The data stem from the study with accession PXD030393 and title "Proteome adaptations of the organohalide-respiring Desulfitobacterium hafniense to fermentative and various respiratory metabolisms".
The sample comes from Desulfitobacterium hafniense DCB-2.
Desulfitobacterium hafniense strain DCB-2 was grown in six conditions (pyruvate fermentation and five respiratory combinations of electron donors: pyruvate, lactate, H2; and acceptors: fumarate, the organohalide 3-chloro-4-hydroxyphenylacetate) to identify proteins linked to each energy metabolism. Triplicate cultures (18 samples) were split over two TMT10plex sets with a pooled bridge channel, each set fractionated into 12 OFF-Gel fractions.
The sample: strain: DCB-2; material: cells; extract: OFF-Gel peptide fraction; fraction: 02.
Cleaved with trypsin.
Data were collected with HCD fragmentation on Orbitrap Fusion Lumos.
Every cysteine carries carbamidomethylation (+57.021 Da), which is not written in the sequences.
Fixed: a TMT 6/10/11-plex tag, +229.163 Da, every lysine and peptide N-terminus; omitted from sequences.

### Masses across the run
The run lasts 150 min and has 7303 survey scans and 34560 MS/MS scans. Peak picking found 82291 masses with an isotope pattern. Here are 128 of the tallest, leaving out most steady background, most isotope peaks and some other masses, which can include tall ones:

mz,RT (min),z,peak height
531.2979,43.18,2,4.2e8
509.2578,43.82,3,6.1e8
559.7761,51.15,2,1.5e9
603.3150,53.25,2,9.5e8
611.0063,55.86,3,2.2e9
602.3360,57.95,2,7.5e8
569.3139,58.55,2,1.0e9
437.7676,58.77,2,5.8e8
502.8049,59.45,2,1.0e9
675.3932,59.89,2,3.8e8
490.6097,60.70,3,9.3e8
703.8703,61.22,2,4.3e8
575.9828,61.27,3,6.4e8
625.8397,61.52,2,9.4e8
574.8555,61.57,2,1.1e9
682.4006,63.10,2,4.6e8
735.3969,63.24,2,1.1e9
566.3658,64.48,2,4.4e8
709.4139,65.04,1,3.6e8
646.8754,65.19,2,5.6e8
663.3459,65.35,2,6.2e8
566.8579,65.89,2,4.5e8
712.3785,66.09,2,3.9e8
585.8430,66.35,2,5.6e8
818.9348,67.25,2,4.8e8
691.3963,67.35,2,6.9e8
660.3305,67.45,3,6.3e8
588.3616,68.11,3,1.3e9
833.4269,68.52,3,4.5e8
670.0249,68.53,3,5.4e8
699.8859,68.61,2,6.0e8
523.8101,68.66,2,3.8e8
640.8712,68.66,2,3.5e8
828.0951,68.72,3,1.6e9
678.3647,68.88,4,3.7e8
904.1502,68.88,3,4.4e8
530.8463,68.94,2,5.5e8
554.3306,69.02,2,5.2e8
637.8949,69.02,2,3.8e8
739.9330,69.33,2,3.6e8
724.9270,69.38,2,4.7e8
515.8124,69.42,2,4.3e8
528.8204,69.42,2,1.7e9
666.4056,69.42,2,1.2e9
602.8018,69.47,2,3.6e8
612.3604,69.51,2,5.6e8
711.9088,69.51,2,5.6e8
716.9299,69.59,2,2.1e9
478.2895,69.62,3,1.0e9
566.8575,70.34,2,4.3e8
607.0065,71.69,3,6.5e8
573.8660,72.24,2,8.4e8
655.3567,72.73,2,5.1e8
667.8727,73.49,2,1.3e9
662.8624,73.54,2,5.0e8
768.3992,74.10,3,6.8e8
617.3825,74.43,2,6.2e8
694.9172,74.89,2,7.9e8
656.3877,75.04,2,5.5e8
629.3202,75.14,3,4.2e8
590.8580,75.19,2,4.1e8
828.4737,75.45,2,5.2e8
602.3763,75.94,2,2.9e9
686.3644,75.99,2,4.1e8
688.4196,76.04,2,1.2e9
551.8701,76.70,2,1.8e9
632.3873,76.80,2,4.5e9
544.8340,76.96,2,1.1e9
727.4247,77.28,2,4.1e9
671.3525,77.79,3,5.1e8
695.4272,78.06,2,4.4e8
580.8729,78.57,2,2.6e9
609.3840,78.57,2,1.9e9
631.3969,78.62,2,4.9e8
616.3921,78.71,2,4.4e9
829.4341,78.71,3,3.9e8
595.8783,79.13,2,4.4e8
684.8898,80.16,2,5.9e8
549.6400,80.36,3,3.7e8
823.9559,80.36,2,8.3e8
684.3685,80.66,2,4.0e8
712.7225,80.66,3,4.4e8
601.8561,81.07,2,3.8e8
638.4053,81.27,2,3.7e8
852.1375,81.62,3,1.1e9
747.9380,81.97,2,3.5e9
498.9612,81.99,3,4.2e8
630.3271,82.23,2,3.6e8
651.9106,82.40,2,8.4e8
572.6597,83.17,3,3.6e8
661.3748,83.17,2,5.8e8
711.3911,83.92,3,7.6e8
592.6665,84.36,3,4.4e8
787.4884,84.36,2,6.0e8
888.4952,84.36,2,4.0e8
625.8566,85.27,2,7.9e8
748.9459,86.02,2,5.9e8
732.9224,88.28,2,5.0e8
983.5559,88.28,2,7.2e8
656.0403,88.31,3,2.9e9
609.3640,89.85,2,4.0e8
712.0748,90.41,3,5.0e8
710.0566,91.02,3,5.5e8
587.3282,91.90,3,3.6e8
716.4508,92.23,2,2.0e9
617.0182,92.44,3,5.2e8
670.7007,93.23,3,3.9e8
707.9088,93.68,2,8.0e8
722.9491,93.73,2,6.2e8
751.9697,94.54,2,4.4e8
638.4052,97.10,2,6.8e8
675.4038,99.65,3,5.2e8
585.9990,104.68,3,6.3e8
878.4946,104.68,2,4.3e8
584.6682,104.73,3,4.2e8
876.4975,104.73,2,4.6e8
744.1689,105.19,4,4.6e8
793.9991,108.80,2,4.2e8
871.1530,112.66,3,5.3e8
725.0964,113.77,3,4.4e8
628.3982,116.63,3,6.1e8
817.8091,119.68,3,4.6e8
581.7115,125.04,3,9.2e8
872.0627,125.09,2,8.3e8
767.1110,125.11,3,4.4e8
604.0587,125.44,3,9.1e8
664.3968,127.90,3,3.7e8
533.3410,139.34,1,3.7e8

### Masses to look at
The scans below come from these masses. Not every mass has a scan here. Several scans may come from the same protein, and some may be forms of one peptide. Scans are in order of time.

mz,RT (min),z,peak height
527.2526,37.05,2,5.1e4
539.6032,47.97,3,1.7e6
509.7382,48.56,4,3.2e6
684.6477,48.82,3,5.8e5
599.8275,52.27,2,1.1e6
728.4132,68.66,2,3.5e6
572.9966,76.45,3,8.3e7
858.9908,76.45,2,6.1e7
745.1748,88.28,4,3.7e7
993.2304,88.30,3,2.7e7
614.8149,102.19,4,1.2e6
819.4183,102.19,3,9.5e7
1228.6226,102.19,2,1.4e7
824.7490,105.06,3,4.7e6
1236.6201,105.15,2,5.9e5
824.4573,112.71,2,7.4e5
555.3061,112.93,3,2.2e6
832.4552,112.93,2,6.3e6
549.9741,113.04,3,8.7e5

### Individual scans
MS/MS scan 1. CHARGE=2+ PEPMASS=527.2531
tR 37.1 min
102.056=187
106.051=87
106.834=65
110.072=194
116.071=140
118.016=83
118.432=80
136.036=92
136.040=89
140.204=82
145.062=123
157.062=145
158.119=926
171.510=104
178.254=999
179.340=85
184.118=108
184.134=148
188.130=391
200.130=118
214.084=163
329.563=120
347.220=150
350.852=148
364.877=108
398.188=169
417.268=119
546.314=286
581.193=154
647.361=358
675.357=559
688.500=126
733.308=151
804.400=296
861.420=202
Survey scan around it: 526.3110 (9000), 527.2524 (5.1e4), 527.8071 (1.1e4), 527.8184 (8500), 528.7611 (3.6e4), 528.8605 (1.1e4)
Call: TTNEEGSS
Confidence: 98%
Assignments: y1 +S at 106.051; b3 +TTN at 546.314; b4 +E at 675.357; b5 +E at 804.400; b6 +G at 861.420; a4 at 647.361; imm. E at 102.056

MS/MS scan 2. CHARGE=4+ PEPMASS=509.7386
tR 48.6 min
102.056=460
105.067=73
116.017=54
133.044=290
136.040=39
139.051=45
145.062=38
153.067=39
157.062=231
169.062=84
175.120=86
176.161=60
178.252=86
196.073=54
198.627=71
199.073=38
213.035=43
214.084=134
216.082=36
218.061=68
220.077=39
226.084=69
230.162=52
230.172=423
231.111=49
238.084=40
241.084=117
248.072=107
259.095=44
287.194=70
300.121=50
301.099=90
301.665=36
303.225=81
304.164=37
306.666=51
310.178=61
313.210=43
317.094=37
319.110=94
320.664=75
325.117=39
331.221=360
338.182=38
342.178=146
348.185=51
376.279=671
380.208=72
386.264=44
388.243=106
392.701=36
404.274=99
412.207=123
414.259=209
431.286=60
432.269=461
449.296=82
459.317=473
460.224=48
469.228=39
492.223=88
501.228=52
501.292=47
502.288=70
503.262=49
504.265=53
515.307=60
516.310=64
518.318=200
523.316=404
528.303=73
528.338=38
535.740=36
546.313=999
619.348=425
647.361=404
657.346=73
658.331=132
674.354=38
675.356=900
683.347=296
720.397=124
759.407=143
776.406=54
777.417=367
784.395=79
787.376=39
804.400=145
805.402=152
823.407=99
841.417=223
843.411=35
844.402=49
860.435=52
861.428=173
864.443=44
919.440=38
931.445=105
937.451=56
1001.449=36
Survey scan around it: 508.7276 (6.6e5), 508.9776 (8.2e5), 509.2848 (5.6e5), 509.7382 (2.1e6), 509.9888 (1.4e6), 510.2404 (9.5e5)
Relative to scan 1, this peptide measures about 982.43 Da heavier. The peaks in common include that scan's b3, b4, b5 and b6.
Call: TTNEEGSSCGTCM[Oxidation]K
Confidence: 99%
Assignments: y1 +K at 376.279; y2 +M[Oxidation] at 523.316; y3 +C at 683.347; y3++ at 342.178; y4 +T at 784.395; y4++ at 392.701; y5 +G at 841.417; y6 +C at 1001.449; y6++ at 501.228; b1 +T at 331.221; b2 +T at 432.269; b3 +N at 546.313; b4 +E at 675.356; b5 +E at 804.400; b6 +G at 861.428; y2-CH4SO at 459.317; y3-CH4SO at 619.348; y3-CH4SO++ at 310.178; y4-CH4SO at 720.397; y5-CH4SO at 777.417; y5-H2O at 823.407; y5-H2O++ at 412.207; y6-CH4SO at 937.451; y6-CH4SO++ at 469.228; y6-H2O++ at 492.223; y7-H2O++ at 535.740; b2-H2O at 414.259; b3-H2O at 528.303; b4-H2O at 657.346; b4-NH3 at 658.331; b5-NH3 at 787.376; b6-H2O at 843.411; b6-NH3 at 844.402; a1 at 303.225; a2 at 404.274; a3 at 518.318; a4 at 647.361; a5 at 776.406; GS internal at 145.062; CG internal at 218.061; SC-CO internal at 220.077; EE-H2O internal at 241.084; SC internal at 248.072; EE internal at 259.095; CGT-H2O internal at 301.099; CGT internal at 319.110; imm. E at 102.056; imm. C(cam) at 133.044; cleaved tag at 230.172

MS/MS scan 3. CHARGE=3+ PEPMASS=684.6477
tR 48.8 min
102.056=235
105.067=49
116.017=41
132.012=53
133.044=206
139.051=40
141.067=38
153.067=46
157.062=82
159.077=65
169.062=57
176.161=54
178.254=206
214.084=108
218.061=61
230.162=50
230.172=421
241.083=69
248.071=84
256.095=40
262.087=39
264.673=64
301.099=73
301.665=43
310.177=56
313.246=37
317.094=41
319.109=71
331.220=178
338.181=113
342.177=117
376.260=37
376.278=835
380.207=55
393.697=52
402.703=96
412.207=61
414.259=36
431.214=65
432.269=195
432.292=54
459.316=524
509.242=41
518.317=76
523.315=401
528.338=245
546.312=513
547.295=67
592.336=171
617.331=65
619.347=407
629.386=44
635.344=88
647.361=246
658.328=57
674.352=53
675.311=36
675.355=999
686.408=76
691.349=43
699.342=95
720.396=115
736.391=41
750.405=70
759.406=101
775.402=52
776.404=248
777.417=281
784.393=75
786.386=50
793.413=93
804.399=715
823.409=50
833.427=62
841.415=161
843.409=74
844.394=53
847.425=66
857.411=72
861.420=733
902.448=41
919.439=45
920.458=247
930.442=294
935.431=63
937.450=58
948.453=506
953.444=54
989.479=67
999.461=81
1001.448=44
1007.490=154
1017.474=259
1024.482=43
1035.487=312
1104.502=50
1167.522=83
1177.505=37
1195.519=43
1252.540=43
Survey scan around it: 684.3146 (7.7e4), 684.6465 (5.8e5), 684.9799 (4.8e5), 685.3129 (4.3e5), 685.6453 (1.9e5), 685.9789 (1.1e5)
Relative to scan 2, the neutral mass is about 16.00 Da heavier. Shared peaks include scan 2's b1, b2, b3, b4, b5, b6 and y1. Shifted by that mass: that scan's y3 to 699.342, y5 to 857.411.
Call: TTNEEGSSCGTCM[Dioxidation]K
Confidence: 90%
Assignments: y1 +K at 376.278; y3 +CM[Dioxidation] at 699.342; y5 +GT at 857.411; b1 +T at 331.220; b2 +T at 432.269; b3 +N at 546.312; b4 +E at 675.355; b5 +E at 804.399; b6 +G at 861.420; b7 +S at 948.453; b8 +S at 1035.487; b9 +C at 1195.519; b10 +G at 1252.540; b2-H2O at 414.259; b4-NH3 at 658.328; b5-H2O at 786.386; b6-H2O at 843.409; b6-NH3 at 844.394; b7-H2O at 930.442; b8-H2O at 1017.474; b9-H2O at 1177.505; a3 at 518.317; a4 at 647.361; a5 at 776.404; a6 at 833.427; a7 at 920.458; a8 at 1007.490; a9 at 1167.522; GT-H2O internal at 141.067; GT internal at 159.077; CG internal at 218.061; SC internal at 248.071; TC internal at 262.087; CGT-H2O internal at 301.099; CGT internal at 319.109; imm. E at 102.056; imm. C(cam) at 133.044; cleaved tag at 230.172

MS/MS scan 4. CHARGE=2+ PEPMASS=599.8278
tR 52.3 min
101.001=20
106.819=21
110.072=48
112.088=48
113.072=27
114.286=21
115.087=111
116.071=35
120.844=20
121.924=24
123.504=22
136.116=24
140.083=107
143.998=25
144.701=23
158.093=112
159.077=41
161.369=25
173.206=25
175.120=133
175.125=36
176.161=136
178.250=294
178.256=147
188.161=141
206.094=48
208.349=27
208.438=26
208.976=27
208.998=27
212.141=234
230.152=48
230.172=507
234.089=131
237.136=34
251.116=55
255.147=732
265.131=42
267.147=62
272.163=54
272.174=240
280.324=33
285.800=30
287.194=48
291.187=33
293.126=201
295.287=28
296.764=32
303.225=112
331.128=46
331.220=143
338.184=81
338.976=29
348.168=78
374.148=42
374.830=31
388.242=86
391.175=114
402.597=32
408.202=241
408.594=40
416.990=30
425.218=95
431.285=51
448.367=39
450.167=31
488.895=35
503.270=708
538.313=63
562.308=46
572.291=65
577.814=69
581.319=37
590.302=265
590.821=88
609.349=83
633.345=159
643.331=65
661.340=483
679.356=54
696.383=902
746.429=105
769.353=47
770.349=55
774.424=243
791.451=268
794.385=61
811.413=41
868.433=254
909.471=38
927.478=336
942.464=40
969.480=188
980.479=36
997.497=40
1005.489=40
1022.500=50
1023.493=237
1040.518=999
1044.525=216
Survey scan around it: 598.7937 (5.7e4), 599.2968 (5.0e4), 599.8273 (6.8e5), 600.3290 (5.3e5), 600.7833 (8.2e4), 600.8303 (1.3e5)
Call: TGDSAIH[Oxidation]PR
Confidence: 90%
Assignments: y1 +R at 175.120; y2 +P at 272.174; y4 +IH[Oxidation] at 538.313; y5 +A at 609.349; y6 +S at 696.383; y7 +D at 811.413; y8 +G at 868.433; b1 +T at 331.220; b2 +G at 388.242; b3 +D at 503.270; b4 +S at 590.302; b5 +A at 661.340; b6 +I at 774.424; b7 +H[Oxidation] at 927.478; y1-NH3 at 158.093; y2-NH3 at 255.147; y3-NH3 at 408.202; y6-NH3 at 679.356; y7-NH3 at 794.385; b4-H2O at 572.291; b5-H2O at 643.331; b7-H2O at 909.471; a1 at 303.225; a4 at 562.308; a5 at 633.345; a6 at 746.429; prec-H2O++ at 590.821; SA internal at 159.077; H[Oxidation]P internal at 251.116; IH[Oxidation] internal at 267.147; SAI internal at 272.163; GDSA internal at 331.128; AIH[Oxidation] internal at 338.184; SAIH[Oxidation] internal at 425.218; imm. H at 110.072; imm. R-NH3 at 112.088; cleaved tag at 230.172

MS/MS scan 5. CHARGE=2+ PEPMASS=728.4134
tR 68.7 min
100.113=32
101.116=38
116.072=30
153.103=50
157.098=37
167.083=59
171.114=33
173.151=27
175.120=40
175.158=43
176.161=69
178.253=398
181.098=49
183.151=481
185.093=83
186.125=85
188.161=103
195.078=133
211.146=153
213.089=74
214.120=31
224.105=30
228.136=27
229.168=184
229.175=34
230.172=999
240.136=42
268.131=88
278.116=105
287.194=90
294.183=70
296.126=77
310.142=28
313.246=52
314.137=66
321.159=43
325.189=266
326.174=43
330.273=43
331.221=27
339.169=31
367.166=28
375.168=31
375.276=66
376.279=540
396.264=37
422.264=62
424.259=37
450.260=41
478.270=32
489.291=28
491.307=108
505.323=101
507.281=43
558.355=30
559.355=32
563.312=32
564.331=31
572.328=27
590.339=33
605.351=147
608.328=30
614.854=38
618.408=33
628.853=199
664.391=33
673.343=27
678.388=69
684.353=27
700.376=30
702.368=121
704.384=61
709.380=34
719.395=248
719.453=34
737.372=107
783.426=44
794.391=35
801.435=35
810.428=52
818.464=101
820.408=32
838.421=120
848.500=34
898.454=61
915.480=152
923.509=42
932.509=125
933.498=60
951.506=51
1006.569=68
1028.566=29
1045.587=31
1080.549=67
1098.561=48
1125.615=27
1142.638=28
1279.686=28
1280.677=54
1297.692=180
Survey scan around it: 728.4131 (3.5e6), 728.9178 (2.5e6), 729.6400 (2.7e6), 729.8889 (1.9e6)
Call: GYGTETIEK
Confidence: 99%
Assignments: y1 +K at 376.279; y2 +E at 505.323; y3 +I at 618.408; y4 +T at 719.453; y5 +E at 848.500; y7 +GT at 1006.569; b1 +G at 287.194; b2 +Y at 450.260; b3 +G at 507.281; b4 +T at 608.328; b5 +E at 737.372; b6 +T at 838.421; b7 +I at 951.506; b8 +E at 1080.549; b6-H2O at 820.408; b7-H2O at 933.498; a2 at 422.264; a5 at 709.380; a6 at 810.428; a7 at 923.509; cleaved tag at 230.172

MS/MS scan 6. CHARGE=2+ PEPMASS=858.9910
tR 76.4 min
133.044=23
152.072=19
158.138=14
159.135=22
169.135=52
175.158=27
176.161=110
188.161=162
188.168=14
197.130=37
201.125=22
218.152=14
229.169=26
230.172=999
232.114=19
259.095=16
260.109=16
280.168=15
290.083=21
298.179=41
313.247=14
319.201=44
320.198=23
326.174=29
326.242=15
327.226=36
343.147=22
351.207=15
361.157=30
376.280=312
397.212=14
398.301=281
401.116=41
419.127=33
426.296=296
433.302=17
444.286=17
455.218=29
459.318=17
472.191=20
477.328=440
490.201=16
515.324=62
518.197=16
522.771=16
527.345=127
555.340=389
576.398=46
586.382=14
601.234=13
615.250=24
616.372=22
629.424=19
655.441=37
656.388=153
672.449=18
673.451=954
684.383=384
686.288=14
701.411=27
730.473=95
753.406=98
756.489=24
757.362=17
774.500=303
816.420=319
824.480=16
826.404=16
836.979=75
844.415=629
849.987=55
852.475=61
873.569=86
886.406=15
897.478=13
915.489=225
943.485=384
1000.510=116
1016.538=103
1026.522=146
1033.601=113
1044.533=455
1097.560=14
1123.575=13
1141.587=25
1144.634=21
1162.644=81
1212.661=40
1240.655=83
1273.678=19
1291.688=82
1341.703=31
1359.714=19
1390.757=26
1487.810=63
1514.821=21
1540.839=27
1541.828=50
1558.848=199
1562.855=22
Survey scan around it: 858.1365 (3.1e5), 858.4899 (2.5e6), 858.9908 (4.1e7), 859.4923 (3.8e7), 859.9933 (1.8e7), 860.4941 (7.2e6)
Call: PVEECVTPVTK
Confidence: 99%
Assignments: y1 +K at 376.280; y2 +T at 477.328; y3 +V at 576.398; y4 +P at 673.451; y5 +T at 774.500; y6 +V at 873.569; y7 +C at 1033.601; y8 +E at 1162.644; y9 +E at 1291.688; y10 +V at 1390.757; b1 +P at 327.226; b2 +V at 426.296; b3 +E at 555.340; b4 +E at 684.383; b5 +C at 844.415; b6 +V at 943.485; b7 +T at 1044.533; b8 +P at 1141.587; b9 +V at 1240.655; b10 +T at 1341.703; y2-H2O at 459.318; y4-H2O at 655.441; y5-H2O at 756.489; y8-H2O at 1144.634; y9-H2O at 1273.678; b5-H2O at 826.404; b7-H2O at 1026.522; b8-H2O at 1123.575; a2 at 398.301; a3 at 527.345; a4 at 656.388; a5 at 816.420; a6 at 915.489; a7 at 1016.538; a9 at 1212.661; prec-H2O++ at 849.987; PV-CO internal at 169.135; PV internal at 197.130; VT internal at 201.125; CV-CO internal at 232.114; EE internal at 259.095; CV internal at 260.109; VTP-H2O internal at 280.168; EC internal at 290.083; VTP internal at 298.179; CVT-H2O internal at 343.147; CVT internal at 361.157; EEC-H2O internal at 401.116; EEC internal at 419.127; ECVT internal at 490.201; VEEC internal at 518.197; imm. C(cam) at 133.044; cleaved tag at 230.172

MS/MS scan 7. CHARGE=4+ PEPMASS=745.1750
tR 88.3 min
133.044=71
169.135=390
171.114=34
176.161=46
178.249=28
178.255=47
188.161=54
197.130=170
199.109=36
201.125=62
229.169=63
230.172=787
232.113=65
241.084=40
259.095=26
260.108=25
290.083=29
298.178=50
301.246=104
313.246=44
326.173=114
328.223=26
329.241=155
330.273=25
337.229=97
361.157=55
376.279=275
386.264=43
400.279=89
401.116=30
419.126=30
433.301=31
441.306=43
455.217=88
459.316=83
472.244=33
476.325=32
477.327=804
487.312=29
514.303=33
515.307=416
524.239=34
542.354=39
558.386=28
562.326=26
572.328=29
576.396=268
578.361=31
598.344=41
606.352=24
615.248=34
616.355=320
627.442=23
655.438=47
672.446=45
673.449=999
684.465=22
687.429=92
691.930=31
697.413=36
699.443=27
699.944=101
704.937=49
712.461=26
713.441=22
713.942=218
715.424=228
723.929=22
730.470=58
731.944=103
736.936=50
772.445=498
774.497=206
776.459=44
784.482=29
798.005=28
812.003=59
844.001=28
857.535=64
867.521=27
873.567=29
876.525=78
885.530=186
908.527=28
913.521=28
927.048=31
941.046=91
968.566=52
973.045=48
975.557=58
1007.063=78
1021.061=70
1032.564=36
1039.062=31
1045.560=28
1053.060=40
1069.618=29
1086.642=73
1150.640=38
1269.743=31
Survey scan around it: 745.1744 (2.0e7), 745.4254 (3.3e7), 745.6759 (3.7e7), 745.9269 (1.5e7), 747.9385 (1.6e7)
Compared with scan 6, this peptide measures about 1260.70 Da heavier. Shared peaks include that scan's y1, y2, y3, y4, y5 and y6.
Call: VADTVGLM[Oxidation]TKPVEECVTPVTK
Confidence: 98%
Assignments: y1 +K at 376.279; y2 +T at 477.327; y3 +V at 576.396; y4 +P at 673.449; y4++ at 337.229; y5 +T at 774.497; y6 +V at 873.567; b1 +V at 329.241; b2 +A at 400.279; b3 +D at 515.307; b4 +T at 616.355; b5 +V at 715.424; b6 +G at 772.445; b7 +L at 885.530; b8 +M[Oxidation] at 1032.564; b12++ at 844.001; b13++ +E at 908.527; b14++ +E at 973.045; b15++ +C at 1053.060; y2-H2O at 459.316; y3-H2O at 558.386; y4-H2O at 655.438; y4-H2O++ at 328.223; b4-H2O at 598.344; b5-H2O at 697.413; b7-H2O at 867.521; b8-CH4SO at 968.566; b9-CH4SO at 1069.618; b10-H2O++ at 736.936; a1 at 301.246; a3 at 487.312; a5 at 687.429; a7 at 857.535; PV-CO internal at 169.135; GL internal at 171.114; PV internal at 197.130; TP internal at 199.109; TV internal at 201.125; CV-CO internal at 232.113; EE-H2O internal at 241.084; EE internal at 259.095; CV internal at 260.108; EC internal at 290.083; VTP internal at 298.178; PVE internal at 326.173; CVT internal at 361.157; EEC-H2O internal at 401.116; EEC internal at 419.126; PVEE internal at 455.217; M[Oxidation]TK internal at 606.352; PVEEC internal at 615.248; imm. C(cam) at 133.044; cleaved tag at 230.172

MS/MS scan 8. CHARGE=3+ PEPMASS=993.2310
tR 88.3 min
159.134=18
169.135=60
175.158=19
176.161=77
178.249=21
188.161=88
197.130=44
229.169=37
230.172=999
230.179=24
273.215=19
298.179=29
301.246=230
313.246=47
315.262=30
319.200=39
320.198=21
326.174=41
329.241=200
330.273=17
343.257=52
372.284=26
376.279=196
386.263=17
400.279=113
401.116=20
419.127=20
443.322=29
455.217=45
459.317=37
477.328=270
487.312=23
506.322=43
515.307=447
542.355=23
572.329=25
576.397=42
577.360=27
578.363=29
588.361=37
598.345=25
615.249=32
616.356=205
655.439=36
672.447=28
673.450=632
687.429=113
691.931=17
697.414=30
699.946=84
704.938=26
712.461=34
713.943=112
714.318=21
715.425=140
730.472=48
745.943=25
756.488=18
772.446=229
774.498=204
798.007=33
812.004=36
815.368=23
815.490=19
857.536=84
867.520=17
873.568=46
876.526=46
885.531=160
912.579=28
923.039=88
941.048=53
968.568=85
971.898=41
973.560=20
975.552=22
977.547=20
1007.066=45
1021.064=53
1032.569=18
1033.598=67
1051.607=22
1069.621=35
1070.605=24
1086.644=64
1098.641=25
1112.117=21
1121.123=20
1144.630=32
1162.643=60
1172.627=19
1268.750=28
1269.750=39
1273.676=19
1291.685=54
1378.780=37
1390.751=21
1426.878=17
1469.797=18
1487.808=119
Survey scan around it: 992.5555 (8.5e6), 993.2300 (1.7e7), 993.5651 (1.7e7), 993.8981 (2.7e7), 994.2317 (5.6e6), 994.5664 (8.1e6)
The same neutral mass as scan 7, in a different charge state and at about the same time. Recurring here: that scan's b7, b8, y1, y2, y3, y4, y5 and y6.
Call: VADTVGLM[Oxidation]TKPVEECVTPVTK
Confidence: 99%
Assignments: y1 +K at 376.279; y2 +T at 477.328; y3 +V at 576.397; y4 +P at 673.450; y5 +T at 774.498; y6 +V at 873.568; y7 +C at 1033.598; y8 +E at 1162.643; y9 +E at 1291.685; y10 +V at 1390.751; y11 +P at 1487.808; y12++ +K at 923.039; y13++ +T at 973.560; b1 +V at 329.241; b2 +A at 400.279; b3 +D at 515.307; b4 +T at 616.356; b5 +V at 715.425; b6 +G at 772.446; b7 +L at 885.531; b8 +M[Oxidation] at 1032.569; b10++ +TK at 745.943; y2-H2O at 459.317; y4-H2O at 655.439; y5-H2O at 756.488; y8-H2O at 1144.630; y9-H2O at 1273.676; y11-H2O at 1469.797; b4-H2O at 598.345; b5-H2O at 697.414; b7-H2O at 867.520; b8-CH4SO at 968.568; b9-CH4SO at 1069.621; b10-CH4SO at 1426.878; a1 at 301.246; a2 at 372.284; a3 at 487.312; a4 at 588.361; a5 at 687.429; a7 at 857.536; prec-CH4SO+++ at 971.898; PV-CO internal at 169.135; PV internal at 197.130; VTP internal at 298.179; PVE internal at 326.174; EEC-H2O internal at 401.116; EEC internal at 419.127; PVEE internal at 455.217; PVEEC internal at 615.249; PVEECV internal at 714.318; cleaved tag at 230.172

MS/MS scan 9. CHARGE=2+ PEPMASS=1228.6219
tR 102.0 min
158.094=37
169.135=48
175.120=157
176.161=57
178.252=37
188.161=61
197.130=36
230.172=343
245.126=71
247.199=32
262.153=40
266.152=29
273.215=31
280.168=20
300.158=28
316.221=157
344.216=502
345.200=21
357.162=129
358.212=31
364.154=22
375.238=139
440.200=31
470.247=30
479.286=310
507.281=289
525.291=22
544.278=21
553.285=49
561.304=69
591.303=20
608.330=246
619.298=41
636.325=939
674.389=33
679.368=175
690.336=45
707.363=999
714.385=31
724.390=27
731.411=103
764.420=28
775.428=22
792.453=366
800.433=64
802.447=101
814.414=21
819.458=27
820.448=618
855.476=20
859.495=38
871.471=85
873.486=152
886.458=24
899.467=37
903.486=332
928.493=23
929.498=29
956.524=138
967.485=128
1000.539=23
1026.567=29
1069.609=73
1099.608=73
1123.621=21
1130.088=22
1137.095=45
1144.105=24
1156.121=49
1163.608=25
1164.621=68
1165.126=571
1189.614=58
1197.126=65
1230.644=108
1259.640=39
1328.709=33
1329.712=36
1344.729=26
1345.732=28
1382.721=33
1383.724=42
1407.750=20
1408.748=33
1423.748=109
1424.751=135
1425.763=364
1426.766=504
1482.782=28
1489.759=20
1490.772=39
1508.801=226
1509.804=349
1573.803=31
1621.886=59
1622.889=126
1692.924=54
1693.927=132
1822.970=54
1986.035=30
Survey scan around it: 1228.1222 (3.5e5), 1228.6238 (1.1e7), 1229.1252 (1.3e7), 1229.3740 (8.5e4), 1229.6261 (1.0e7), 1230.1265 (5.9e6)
Call: NYEAIM[Oxidation]PVCIM[Oxidation]AAGLGELSR
Confidence: 99%
Assignments: y1 +R at 175.120; y2 +S at 262.153; y3 +L at 375.238; y5 +GE at 561.304; y6 +L at 674.389; y7 +G at 731.411; y8 +A at 802.447; y9 +A at 873.486; y14 at 1489.759; b1 +N at 344.216; b2 +Y at 507.281; b3 +E at 636.325; b4 +A at 707.363; b5 +I at 820.448; b6 +M[Oxidation] at 967.485; b8 +PV at 1163.608; y1-NH3 at 158.094; y2-NH3 at 245.126; y3-NH3 at 358.212; y5-NH3 at 544.278; y7-NH3 at 714.385; y9-H2O at 855.476; y10-CH4SO at 956.524; y11-CH4SO at 1069.609; y13-CH4SO at 1328.709; y14-CH4SO at 1425.763; b3-NH3 at 619.298; b4-NH3 at 690.336; b6-CH4SO at 903.486; b7-CH4SO at 1000.539; b8-CH4SO at 1099.608; b9-CH4SO at 1259.640; a1 at 316.221; a2 at 479.286; a3 at 608.330; a4 at 679.368; a5 at 792.453; PV-CO internal at 169.135; PV internal at 197.130; LGE internal at 300.158; PVC internal at 357.162; YEA internal at 364.154; PVCI internal at 470.247; cleaved tag at 230.172; y13-CH4SO M+1 at 1329.712; y14-CH4SO M+1 at 1426.766

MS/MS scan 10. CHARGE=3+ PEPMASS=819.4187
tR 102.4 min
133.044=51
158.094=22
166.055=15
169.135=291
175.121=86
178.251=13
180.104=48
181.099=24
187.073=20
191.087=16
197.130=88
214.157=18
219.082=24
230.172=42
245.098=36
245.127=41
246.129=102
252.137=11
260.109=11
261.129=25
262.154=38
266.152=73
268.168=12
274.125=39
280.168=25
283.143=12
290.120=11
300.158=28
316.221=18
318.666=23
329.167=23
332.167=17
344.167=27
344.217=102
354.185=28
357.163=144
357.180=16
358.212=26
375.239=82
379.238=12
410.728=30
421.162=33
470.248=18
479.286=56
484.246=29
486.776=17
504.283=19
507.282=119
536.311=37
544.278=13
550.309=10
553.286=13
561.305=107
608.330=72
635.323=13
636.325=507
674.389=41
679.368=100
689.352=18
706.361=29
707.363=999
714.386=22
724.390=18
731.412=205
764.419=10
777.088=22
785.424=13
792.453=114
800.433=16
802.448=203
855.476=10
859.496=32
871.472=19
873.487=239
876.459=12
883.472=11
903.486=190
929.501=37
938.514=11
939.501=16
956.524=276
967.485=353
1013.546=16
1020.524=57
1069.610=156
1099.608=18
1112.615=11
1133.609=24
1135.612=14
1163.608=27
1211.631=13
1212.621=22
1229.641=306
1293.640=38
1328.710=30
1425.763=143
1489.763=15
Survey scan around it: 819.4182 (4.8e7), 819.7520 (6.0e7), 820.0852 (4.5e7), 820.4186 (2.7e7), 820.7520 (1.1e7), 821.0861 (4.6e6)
The same neutral mass as scan 9, in a different charge state and at about the same time. Shared peaks include scan 9's y2, y3, y5, y6, y7, y8, y9 and y14.
Call: NYEAIM[Oxidation]PVCIM[Oxidation]AAGLGELSR
Confidence: 99%
Assignments: y1 +R at 175.121; y2 +S at 262.154; y3 +L at 375.239; y4 +E at 504.283; y5 +G at 561.305; y6 +L at 674.389; y7 +G at 731.412; y8 +A at 802.448; y9 +A at 873.487; y10 +M[Oxidation] at 1020.524; y11 +I at 1133.609; y12 +C at 1293.640; y14 +PV at 1489.763; b1 +N at 344.217; b2 +Y at 507.282; b3 +E at 636.325; b4 +A at 707.363; b6 +IM[Oxidation] at 967.485; b8 +PV at 1163.608; y1-NH3 at 158.094; y2-NH3 at 245.127; y3-NH3 at 358.212; y5-NH3 at 544.278; y7-NH3 at 714.386; y8-NH3 at 785.424; y9-H2O at 855.476; y10-CH4SO at 956.524; y11-CH4SO at 1069.610; y12-CH4SO at 1229.641; y13-CH4SO at 1328.710; y14-CH4SO at 1425.763; b4-H2O at 689.352; b6-CH4SO at 903.486; b8-CH4SO at 1099.608; a1 at 316.221; a2 at 479.286; a3 at 608.330; a4 at 679.368; a8 at 1135.612; PV-CO internal at 169.135; GE internal at 187.073; M[Oxidation]A-CO internal at 191.087; PV internal at 197.130; M[Oxidation]A internal at 219.082; M[Oxidation]P internal at 245.098; CI-CO internal at 246.129; VC internal at 260.109; IM[Oxidation] internal at 261.129; CI internal at 274.125; M[Oxidation]AA internal at 290.120; LGE internal at 300.158; AIM[Oxidation] internal at 332.167; M[Oxidation]PV internal at 344.167; PVC internal at 357.163; GLGE internal at 357.180; CIM[Oxidation] internal at 421.162; PVCI internal at 470.248; imm. C(cam) at 133.044; cleaved tag at 230.172

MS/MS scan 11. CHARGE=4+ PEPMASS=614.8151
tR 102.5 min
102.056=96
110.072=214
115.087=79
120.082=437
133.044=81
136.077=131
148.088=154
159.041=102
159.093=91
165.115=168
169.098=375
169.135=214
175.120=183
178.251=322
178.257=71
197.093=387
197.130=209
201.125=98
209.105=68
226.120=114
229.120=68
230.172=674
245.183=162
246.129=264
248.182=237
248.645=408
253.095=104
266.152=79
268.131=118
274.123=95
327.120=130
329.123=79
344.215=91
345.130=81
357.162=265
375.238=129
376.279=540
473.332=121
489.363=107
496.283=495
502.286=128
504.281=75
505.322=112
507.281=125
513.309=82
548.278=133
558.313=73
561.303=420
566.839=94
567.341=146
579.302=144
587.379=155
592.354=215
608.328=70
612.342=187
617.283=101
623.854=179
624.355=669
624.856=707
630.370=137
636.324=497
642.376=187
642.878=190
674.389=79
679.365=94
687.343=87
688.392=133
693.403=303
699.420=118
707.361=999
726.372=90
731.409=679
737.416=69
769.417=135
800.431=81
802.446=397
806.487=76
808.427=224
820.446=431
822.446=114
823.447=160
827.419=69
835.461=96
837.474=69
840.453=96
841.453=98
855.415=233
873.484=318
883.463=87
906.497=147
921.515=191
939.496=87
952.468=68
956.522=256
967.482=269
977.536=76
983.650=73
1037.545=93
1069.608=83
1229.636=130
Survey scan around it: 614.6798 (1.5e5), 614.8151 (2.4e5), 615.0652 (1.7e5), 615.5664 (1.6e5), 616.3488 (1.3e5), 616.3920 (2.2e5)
Same neutral mass as scan 9, at another charge. Shared peaks include scan 9's b6, y1, y3, y5, y6, y7, y8 and y9.
Call: NYEAIM[Oxidation]PVCIM[Oxidation]AAGLGELSR
Confidence: 99%
Assignments: y1 +R at 175.120; y3 +LS at 375.238; y4 +E at 504.281; y5 +G at 561.303; y6 +L at 674.389; y7 +G at 731.409; y8 +A at 802.446; y9 +A at 873.484; b1 +N at 344.215; b2 +Y at 507.281; b3 +E at 636.324; b4 +A at 707.361; b5 +I at 820.446; b6 +M[Oxidation] at 967.482; y10-CH4SO at 956.522; y11-CH4SO at 1069.608; y12-CH4SO at 1229.636; a3 at 608.328; a4 at 679.365; PVC internal at 357.162; PVCIM[Oxidation] internal at 617.283; imm. E at 102.056; imm. C(cam) at 133.044; imm. Y at 136.077; cleaved tag at 230.172

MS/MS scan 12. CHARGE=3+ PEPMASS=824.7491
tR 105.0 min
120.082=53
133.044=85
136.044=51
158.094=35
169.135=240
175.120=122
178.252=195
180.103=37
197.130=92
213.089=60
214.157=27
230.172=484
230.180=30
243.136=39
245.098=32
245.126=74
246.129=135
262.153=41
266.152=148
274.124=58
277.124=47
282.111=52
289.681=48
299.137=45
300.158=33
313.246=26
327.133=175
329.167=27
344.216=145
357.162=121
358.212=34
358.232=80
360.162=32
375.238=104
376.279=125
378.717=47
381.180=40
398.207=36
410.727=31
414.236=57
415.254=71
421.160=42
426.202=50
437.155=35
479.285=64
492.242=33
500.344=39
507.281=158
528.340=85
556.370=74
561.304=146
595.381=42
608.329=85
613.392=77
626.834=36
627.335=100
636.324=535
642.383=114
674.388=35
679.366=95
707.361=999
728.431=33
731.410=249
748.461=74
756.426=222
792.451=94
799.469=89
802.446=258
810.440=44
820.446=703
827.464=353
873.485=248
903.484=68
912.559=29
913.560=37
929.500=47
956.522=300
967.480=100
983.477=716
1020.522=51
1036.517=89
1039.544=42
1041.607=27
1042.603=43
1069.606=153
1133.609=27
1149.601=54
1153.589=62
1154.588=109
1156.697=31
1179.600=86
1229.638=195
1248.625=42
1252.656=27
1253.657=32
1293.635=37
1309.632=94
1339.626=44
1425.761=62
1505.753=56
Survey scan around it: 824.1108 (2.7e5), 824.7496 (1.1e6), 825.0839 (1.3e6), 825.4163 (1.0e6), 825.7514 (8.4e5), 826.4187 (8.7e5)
Against scan 10, the neutral mass is about 15.99 Da heavier. The peaks in common include that scan's y5, y6, y7, y8, y9, y10, y11 and y12. Moved by the same mass: scan 10's b6 to 983.477, b8 to 1179.600.
Call: NYEAIM[Dioxidation]PVCIM[Oxidation]AAGLGELSR
Confidence: 90%
Assignments: y1 +R at 175.120; y2 +S at 262.153; y3 +L at 375.238; y5 +GE at 561.304; y6 +L at 674.388; y7 +G at 731.410; y8 +A at 802.446; y9 +A at 873.485; y10 +M[Oxidation] at 1020.522; y11 +I at 1133.609; y12 +C at 1293.635; b1 +N at 344.216; b2 +Y at 507.281; b3 +E at 636.324; b4 +A at 707.361; b5 +I at 820.446; b6 +M[Dioxidation] at 983.477; b8 +PV at 1179.600; b9 +C at 1339.626; y1-NH3 at 158.094; y2-NH3 at 245.126; y3-NH3 at 358.212; y10-CH4SO at 956.522; y11-CH4SO at 1069.606; y12-CH4SO at 1229.638; y14-CH4SO at 1425.761; a2 at 479.285; a3 at 608.329; a4 at 679.366; a5 at 792.451; PV-CO internal at 169.135; PV internal at 197.130; EL internal at 243.136; CI-CO internal at 246.129; CI internal at 274.124; IM[Dioxidation] internal at 277.124; LGE internal at 300.158; PVC internal at 357.162; M[Dioxidation]PV internal at 360.162; CIM[Oxidation] internal at 421.160; imm. C(cam) at 133.044; cleaved tag at 230.172

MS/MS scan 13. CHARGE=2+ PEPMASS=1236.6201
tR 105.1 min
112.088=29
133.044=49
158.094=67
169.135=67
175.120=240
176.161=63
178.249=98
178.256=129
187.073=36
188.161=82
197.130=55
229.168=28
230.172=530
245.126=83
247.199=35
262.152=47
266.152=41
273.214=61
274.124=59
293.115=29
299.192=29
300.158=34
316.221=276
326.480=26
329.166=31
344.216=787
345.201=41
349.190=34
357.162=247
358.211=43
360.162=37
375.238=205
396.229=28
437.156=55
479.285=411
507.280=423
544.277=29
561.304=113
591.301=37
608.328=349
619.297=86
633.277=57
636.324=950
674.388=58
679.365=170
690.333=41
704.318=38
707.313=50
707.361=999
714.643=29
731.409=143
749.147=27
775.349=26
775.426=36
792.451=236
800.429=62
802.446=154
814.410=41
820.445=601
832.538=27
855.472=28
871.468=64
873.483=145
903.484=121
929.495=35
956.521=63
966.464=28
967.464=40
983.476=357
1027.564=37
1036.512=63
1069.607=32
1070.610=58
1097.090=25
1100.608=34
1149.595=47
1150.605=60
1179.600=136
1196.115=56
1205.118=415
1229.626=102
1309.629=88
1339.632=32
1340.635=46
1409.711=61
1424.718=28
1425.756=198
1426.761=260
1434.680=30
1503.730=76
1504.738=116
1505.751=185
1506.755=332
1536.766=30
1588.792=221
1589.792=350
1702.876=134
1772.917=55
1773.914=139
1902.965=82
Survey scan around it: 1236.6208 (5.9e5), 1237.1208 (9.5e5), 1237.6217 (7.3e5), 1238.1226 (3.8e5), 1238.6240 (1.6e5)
The same neutral mass as scan 12, at another charge and at about the same time. A modification may sit on another residue here, which would move the fragments between the two sites. The peaks in common include that scan's y1, y2, y3, y5, y6, y7, y8 and y9.
Call: NYEAIM[Oxidation]PVCIM[Dioxidation]AAGLGELSR
Confidence: 90%
Assignments: y1 +R at 175.120; y2 +S at 262.152; y3 +L at 375.238; y5 +GE at 561.304; y6 +L at 674.388; y7 +G at 731.409; y8 +A at 802.446; y9 +A at 873.483; y10 +M[Dioxidation] at 1036.512; y11 +I at 1149.595; y12 +C at 1309.629; y14 +PV at 1505.751; y18++ at 983.476; b1 +N at 344.216; b2 +Y at 507.280; b3 +E at 636.324; b4 +A at 707.361; b5 +I at 820.445; y1-NH3 at 158.094; y2-NH3 at 245.126; y3-NH3 at 358.211; y5-NH3 at 544.277; y9-H2O at 855.472; y15-CH4SO at 1588.792; y17-CH4SO at 1772.917; b3-NH3 at 619.297; b4-NH3 at 690.333; b6-CH4SO at 903.484; a1 at 316.221; a2 at 479.285; a3 at 608.328; a4 at 679.365; a5 at 792.451; PV-CO internal at 169.135; GE internal at 187.073; PV internal at 197.130; CI internal at 274.124; YE internal at 293.115; LGE internal at 300.158; PVC internal at 357.162; CIM[Dioxidation] internal at 437.156; PVCIM[Dioxidation] internal at 633.277; PVCIM[Dioxidation]A internal at 704.318; imm. R-NH3 at 112.088; imm. C(cam) at 133.044; cleaved tag at 230.172; y11 M+1 at 1150.605; y14 M+1 at 1506.755; y15-CH4SO M+1 at 1589.792

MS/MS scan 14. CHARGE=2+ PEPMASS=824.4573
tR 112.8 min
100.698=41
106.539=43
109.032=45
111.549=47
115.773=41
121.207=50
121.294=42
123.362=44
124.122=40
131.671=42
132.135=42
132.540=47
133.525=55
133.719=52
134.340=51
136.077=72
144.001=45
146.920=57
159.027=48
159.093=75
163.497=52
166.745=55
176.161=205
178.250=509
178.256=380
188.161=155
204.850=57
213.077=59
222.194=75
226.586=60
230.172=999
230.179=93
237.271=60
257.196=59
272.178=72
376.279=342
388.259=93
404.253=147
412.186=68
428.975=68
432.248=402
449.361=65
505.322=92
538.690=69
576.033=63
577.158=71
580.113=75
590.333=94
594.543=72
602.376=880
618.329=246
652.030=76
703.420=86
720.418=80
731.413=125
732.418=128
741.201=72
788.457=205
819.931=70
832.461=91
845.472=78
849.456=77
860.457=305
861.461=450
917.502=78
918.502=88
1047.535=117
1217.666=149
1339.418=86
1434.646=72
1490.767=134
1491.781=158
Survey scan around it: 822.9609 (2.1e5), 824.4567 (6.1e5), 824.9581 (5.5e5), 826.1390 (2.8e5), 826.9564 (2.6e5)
Call: W[Oxidation]WLEWPEK
Confidence: 75%
Assignments: y1 +K at 376.279; y2 +E at 505.322; y3 +P at 602.376; y4 +W at 788.457; y5 +E at 917.502; b1 +W[Oxidation] at 432.248; b2 +W at 618.329; b3 +L at 731.413; b4 +E at 860.457; a1 at 404.253; a2 at 590.333; a3 at 703.420; a4 at 832.461; imm. W at 159.093; cleaved tag at 230.172; y5 M+1 at 918.502

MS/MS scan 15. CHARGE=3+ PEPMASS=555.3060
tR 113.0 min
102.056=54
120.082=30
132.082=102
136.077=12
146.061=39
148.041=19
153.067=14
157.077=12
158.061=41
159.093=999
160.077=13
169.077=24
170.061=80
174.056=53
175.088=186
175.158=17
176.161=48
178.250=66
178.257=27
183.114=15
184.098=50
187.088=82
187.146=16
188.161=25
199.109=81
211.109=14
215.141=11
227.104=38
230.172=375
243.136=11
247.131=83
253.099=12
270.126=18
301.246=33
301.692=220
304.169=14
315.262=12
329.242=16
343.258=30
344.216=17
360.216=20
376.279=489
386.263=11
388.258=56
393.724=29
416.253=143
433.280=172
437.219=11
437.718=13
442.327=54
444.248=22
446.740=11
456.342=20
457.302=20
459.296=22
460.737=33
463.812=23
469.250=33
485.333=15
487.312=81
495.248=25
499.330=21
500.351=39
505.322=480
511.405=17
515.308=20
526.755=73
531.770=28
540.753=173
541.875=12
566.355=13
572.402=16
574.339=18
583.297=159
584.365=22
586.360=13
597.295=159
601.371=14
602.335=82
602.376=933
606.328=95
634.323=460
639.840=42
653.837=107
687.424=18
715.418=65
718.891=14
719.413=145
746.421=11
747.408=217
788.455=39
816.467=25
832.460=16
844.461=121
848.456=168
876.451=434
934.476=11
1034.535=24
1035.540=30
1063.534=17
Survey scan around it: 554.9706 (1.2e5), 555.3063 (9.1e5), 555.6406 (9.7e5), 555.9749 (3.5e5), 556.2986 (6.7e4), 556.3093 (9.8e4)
Call: WW[Dioxidation]LEWPEK
Confidence: 90%
Assignments: y1 +K at 376.279; y2 +E at 505.322; y3 +P at 602.376; y3++ at 301.692; y4 +W at 788.455; b1 +W at 416.253; b2 +W[Dioxidation] at 634.323; b3 +L at 747.408; b4 +E at 876.451; y2-H2O at 487.312; y3-H2O at 584.365; a1 at 388.258; a2 at 606.328; a3 at 719.413; a4 at 848.456; PE-CO internal at 199.109; LE-CO internal at 215.141; PE internal at 227.104; LE internal at 243.136; imm. E at 102.056; imm. W at 159.093; cleaved tag at 230.172

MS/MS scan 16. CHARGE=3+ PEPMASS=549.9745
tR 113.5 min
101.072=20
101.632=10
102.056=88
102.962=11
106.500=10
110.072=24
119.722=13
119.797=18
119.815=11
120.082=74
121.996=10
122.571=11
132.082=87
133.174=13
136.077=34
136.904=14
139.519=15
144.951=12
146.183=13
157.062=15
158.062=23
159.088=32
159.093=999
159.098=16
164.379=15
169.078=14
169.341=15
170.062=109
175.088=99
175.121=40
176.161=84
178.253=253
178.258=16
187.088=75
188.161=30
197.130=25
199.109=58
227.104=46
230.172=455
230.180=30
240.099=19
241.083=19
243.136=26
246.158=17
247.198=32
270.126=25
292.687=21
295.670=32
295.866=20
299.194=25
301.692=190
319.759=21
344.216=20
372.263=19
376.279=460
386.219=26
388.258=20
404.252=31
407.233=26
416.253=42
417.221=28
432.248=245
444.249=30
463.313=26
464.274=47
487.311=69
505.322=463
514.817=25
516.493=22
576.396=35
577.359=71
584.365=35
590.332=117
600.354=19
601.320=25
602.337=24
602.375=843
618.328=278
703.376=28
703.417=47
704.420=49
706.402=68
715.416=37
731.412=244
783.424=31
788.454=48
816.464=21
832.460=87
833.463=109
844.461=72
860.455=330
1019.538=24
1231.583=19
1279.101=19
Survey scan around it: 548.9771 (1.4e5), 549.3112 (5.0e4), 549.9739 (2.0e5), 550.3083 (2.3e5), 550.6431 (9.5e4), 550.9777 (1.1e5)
Against scan 15, this peptide measures about 15.99 Da lighter. Recurring here: scan 15's y1, y2, y3, y3++ and y4. Shifted by that mass: scan 15's b2 to 618.328, b3 to 731.412, b4 to 860.455.
Call: W[Oxidation]WLEWPEK
Confidence: 60%
Next best: WW[Oxidation]LEWPEK (confidence 15%)
The fragments leave the site open.
Assignments (first sequence): y1 +K at 376.279; y2 +E at 505.322; y3 +P at 602.375; y3++ at 301.692; y4 +W at 788.454; b1 +W[Oxidation] at 432.248; b2 +W at 618.328; b3 +L at 731.412; b4 +E at 860.455; y2-H2O at 487.311; y3-H2O at 584.365; y3-H2O++ at 292.687; y4-NH3++ at 386.219; a1 at 404.252; a2 at 590.332; a3 at 703.417; a4 at 832.460; PE-CO internal at 199.109; PE internal at 227.104; LE internal at 243.136; imm. E at 102.056; imm. W at 159.093; cleaved tag at 230.172

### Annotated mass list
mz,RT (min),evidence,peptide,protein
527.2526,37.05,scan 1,TTNEEGSS,cprA
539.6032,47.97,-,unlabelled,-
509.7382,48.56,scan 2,TTNEEGSSCGTCM[Oxidation]K,cprA
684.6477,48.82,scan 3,TTNEEGSSCGTCM[Dioxidation]K,cprA
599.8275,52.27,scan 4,TGDSAIH[Oxidation]PR,cprA
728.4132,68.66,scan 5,GYGTETIEK,cprA
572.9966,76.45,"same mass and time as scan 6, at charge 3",PVEECVTPVTK,cprA
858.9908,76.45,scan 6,PVEECVTPVTK,cprA
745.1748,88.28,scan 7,VADTVGLM[Oxidation]TKPVEECVTPVTK,cprA
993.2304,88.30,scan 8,VADTVGLM[Oxidation]TKPVEECVTPVTK,cprA
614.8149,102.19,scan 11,NYEAIM[Oxidation]PVCIM[Oxidation]AAGLGELSR,cprA
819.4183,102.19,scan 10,NYEAIM[Oxidation]PVCIM[Oxidation]AAGLGELSR,cprA
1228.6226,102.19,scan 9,NYEAIM[Oxidation]PVCIM[Oxidation]AAGLGELSR,cprA
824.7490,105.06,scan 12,NYEAIM[Dioxidation]PVCIM[Oxidation]AAGLGELSR,cprA
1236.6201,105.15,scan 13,NYEAIM[Oxidation]PVCIM[Dioxidation]AAGLGELSR,cprA
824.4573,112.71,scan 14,W[Oxidation]WLEWPEK (uncertain),"cprA, if the peptide is right"
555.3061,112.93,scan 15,WW[Dioxidation]LEWPEK,cprA
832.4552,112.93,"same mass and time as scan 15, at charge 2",WW[Dioxidation]LEWPEK,cprA
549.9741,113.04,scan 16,W[Oxidation]WLEWPEK (uncertain),"cprA, if the peptide is right"

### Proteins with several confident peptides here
- Scans 1, 2, 3, 4, 5, 6, 7, 8, 9, 10, 11, 12, 13 and 15: 8 peptides of 3-chloro-4-hydroxyphenylacetate reductive dehalogenase (cprA, P81594). These scans cover residues 189-209, 272-300, 372-385, 423-431 and 434-441 of its 445 residues. Scans 14 and 16 may belong here too.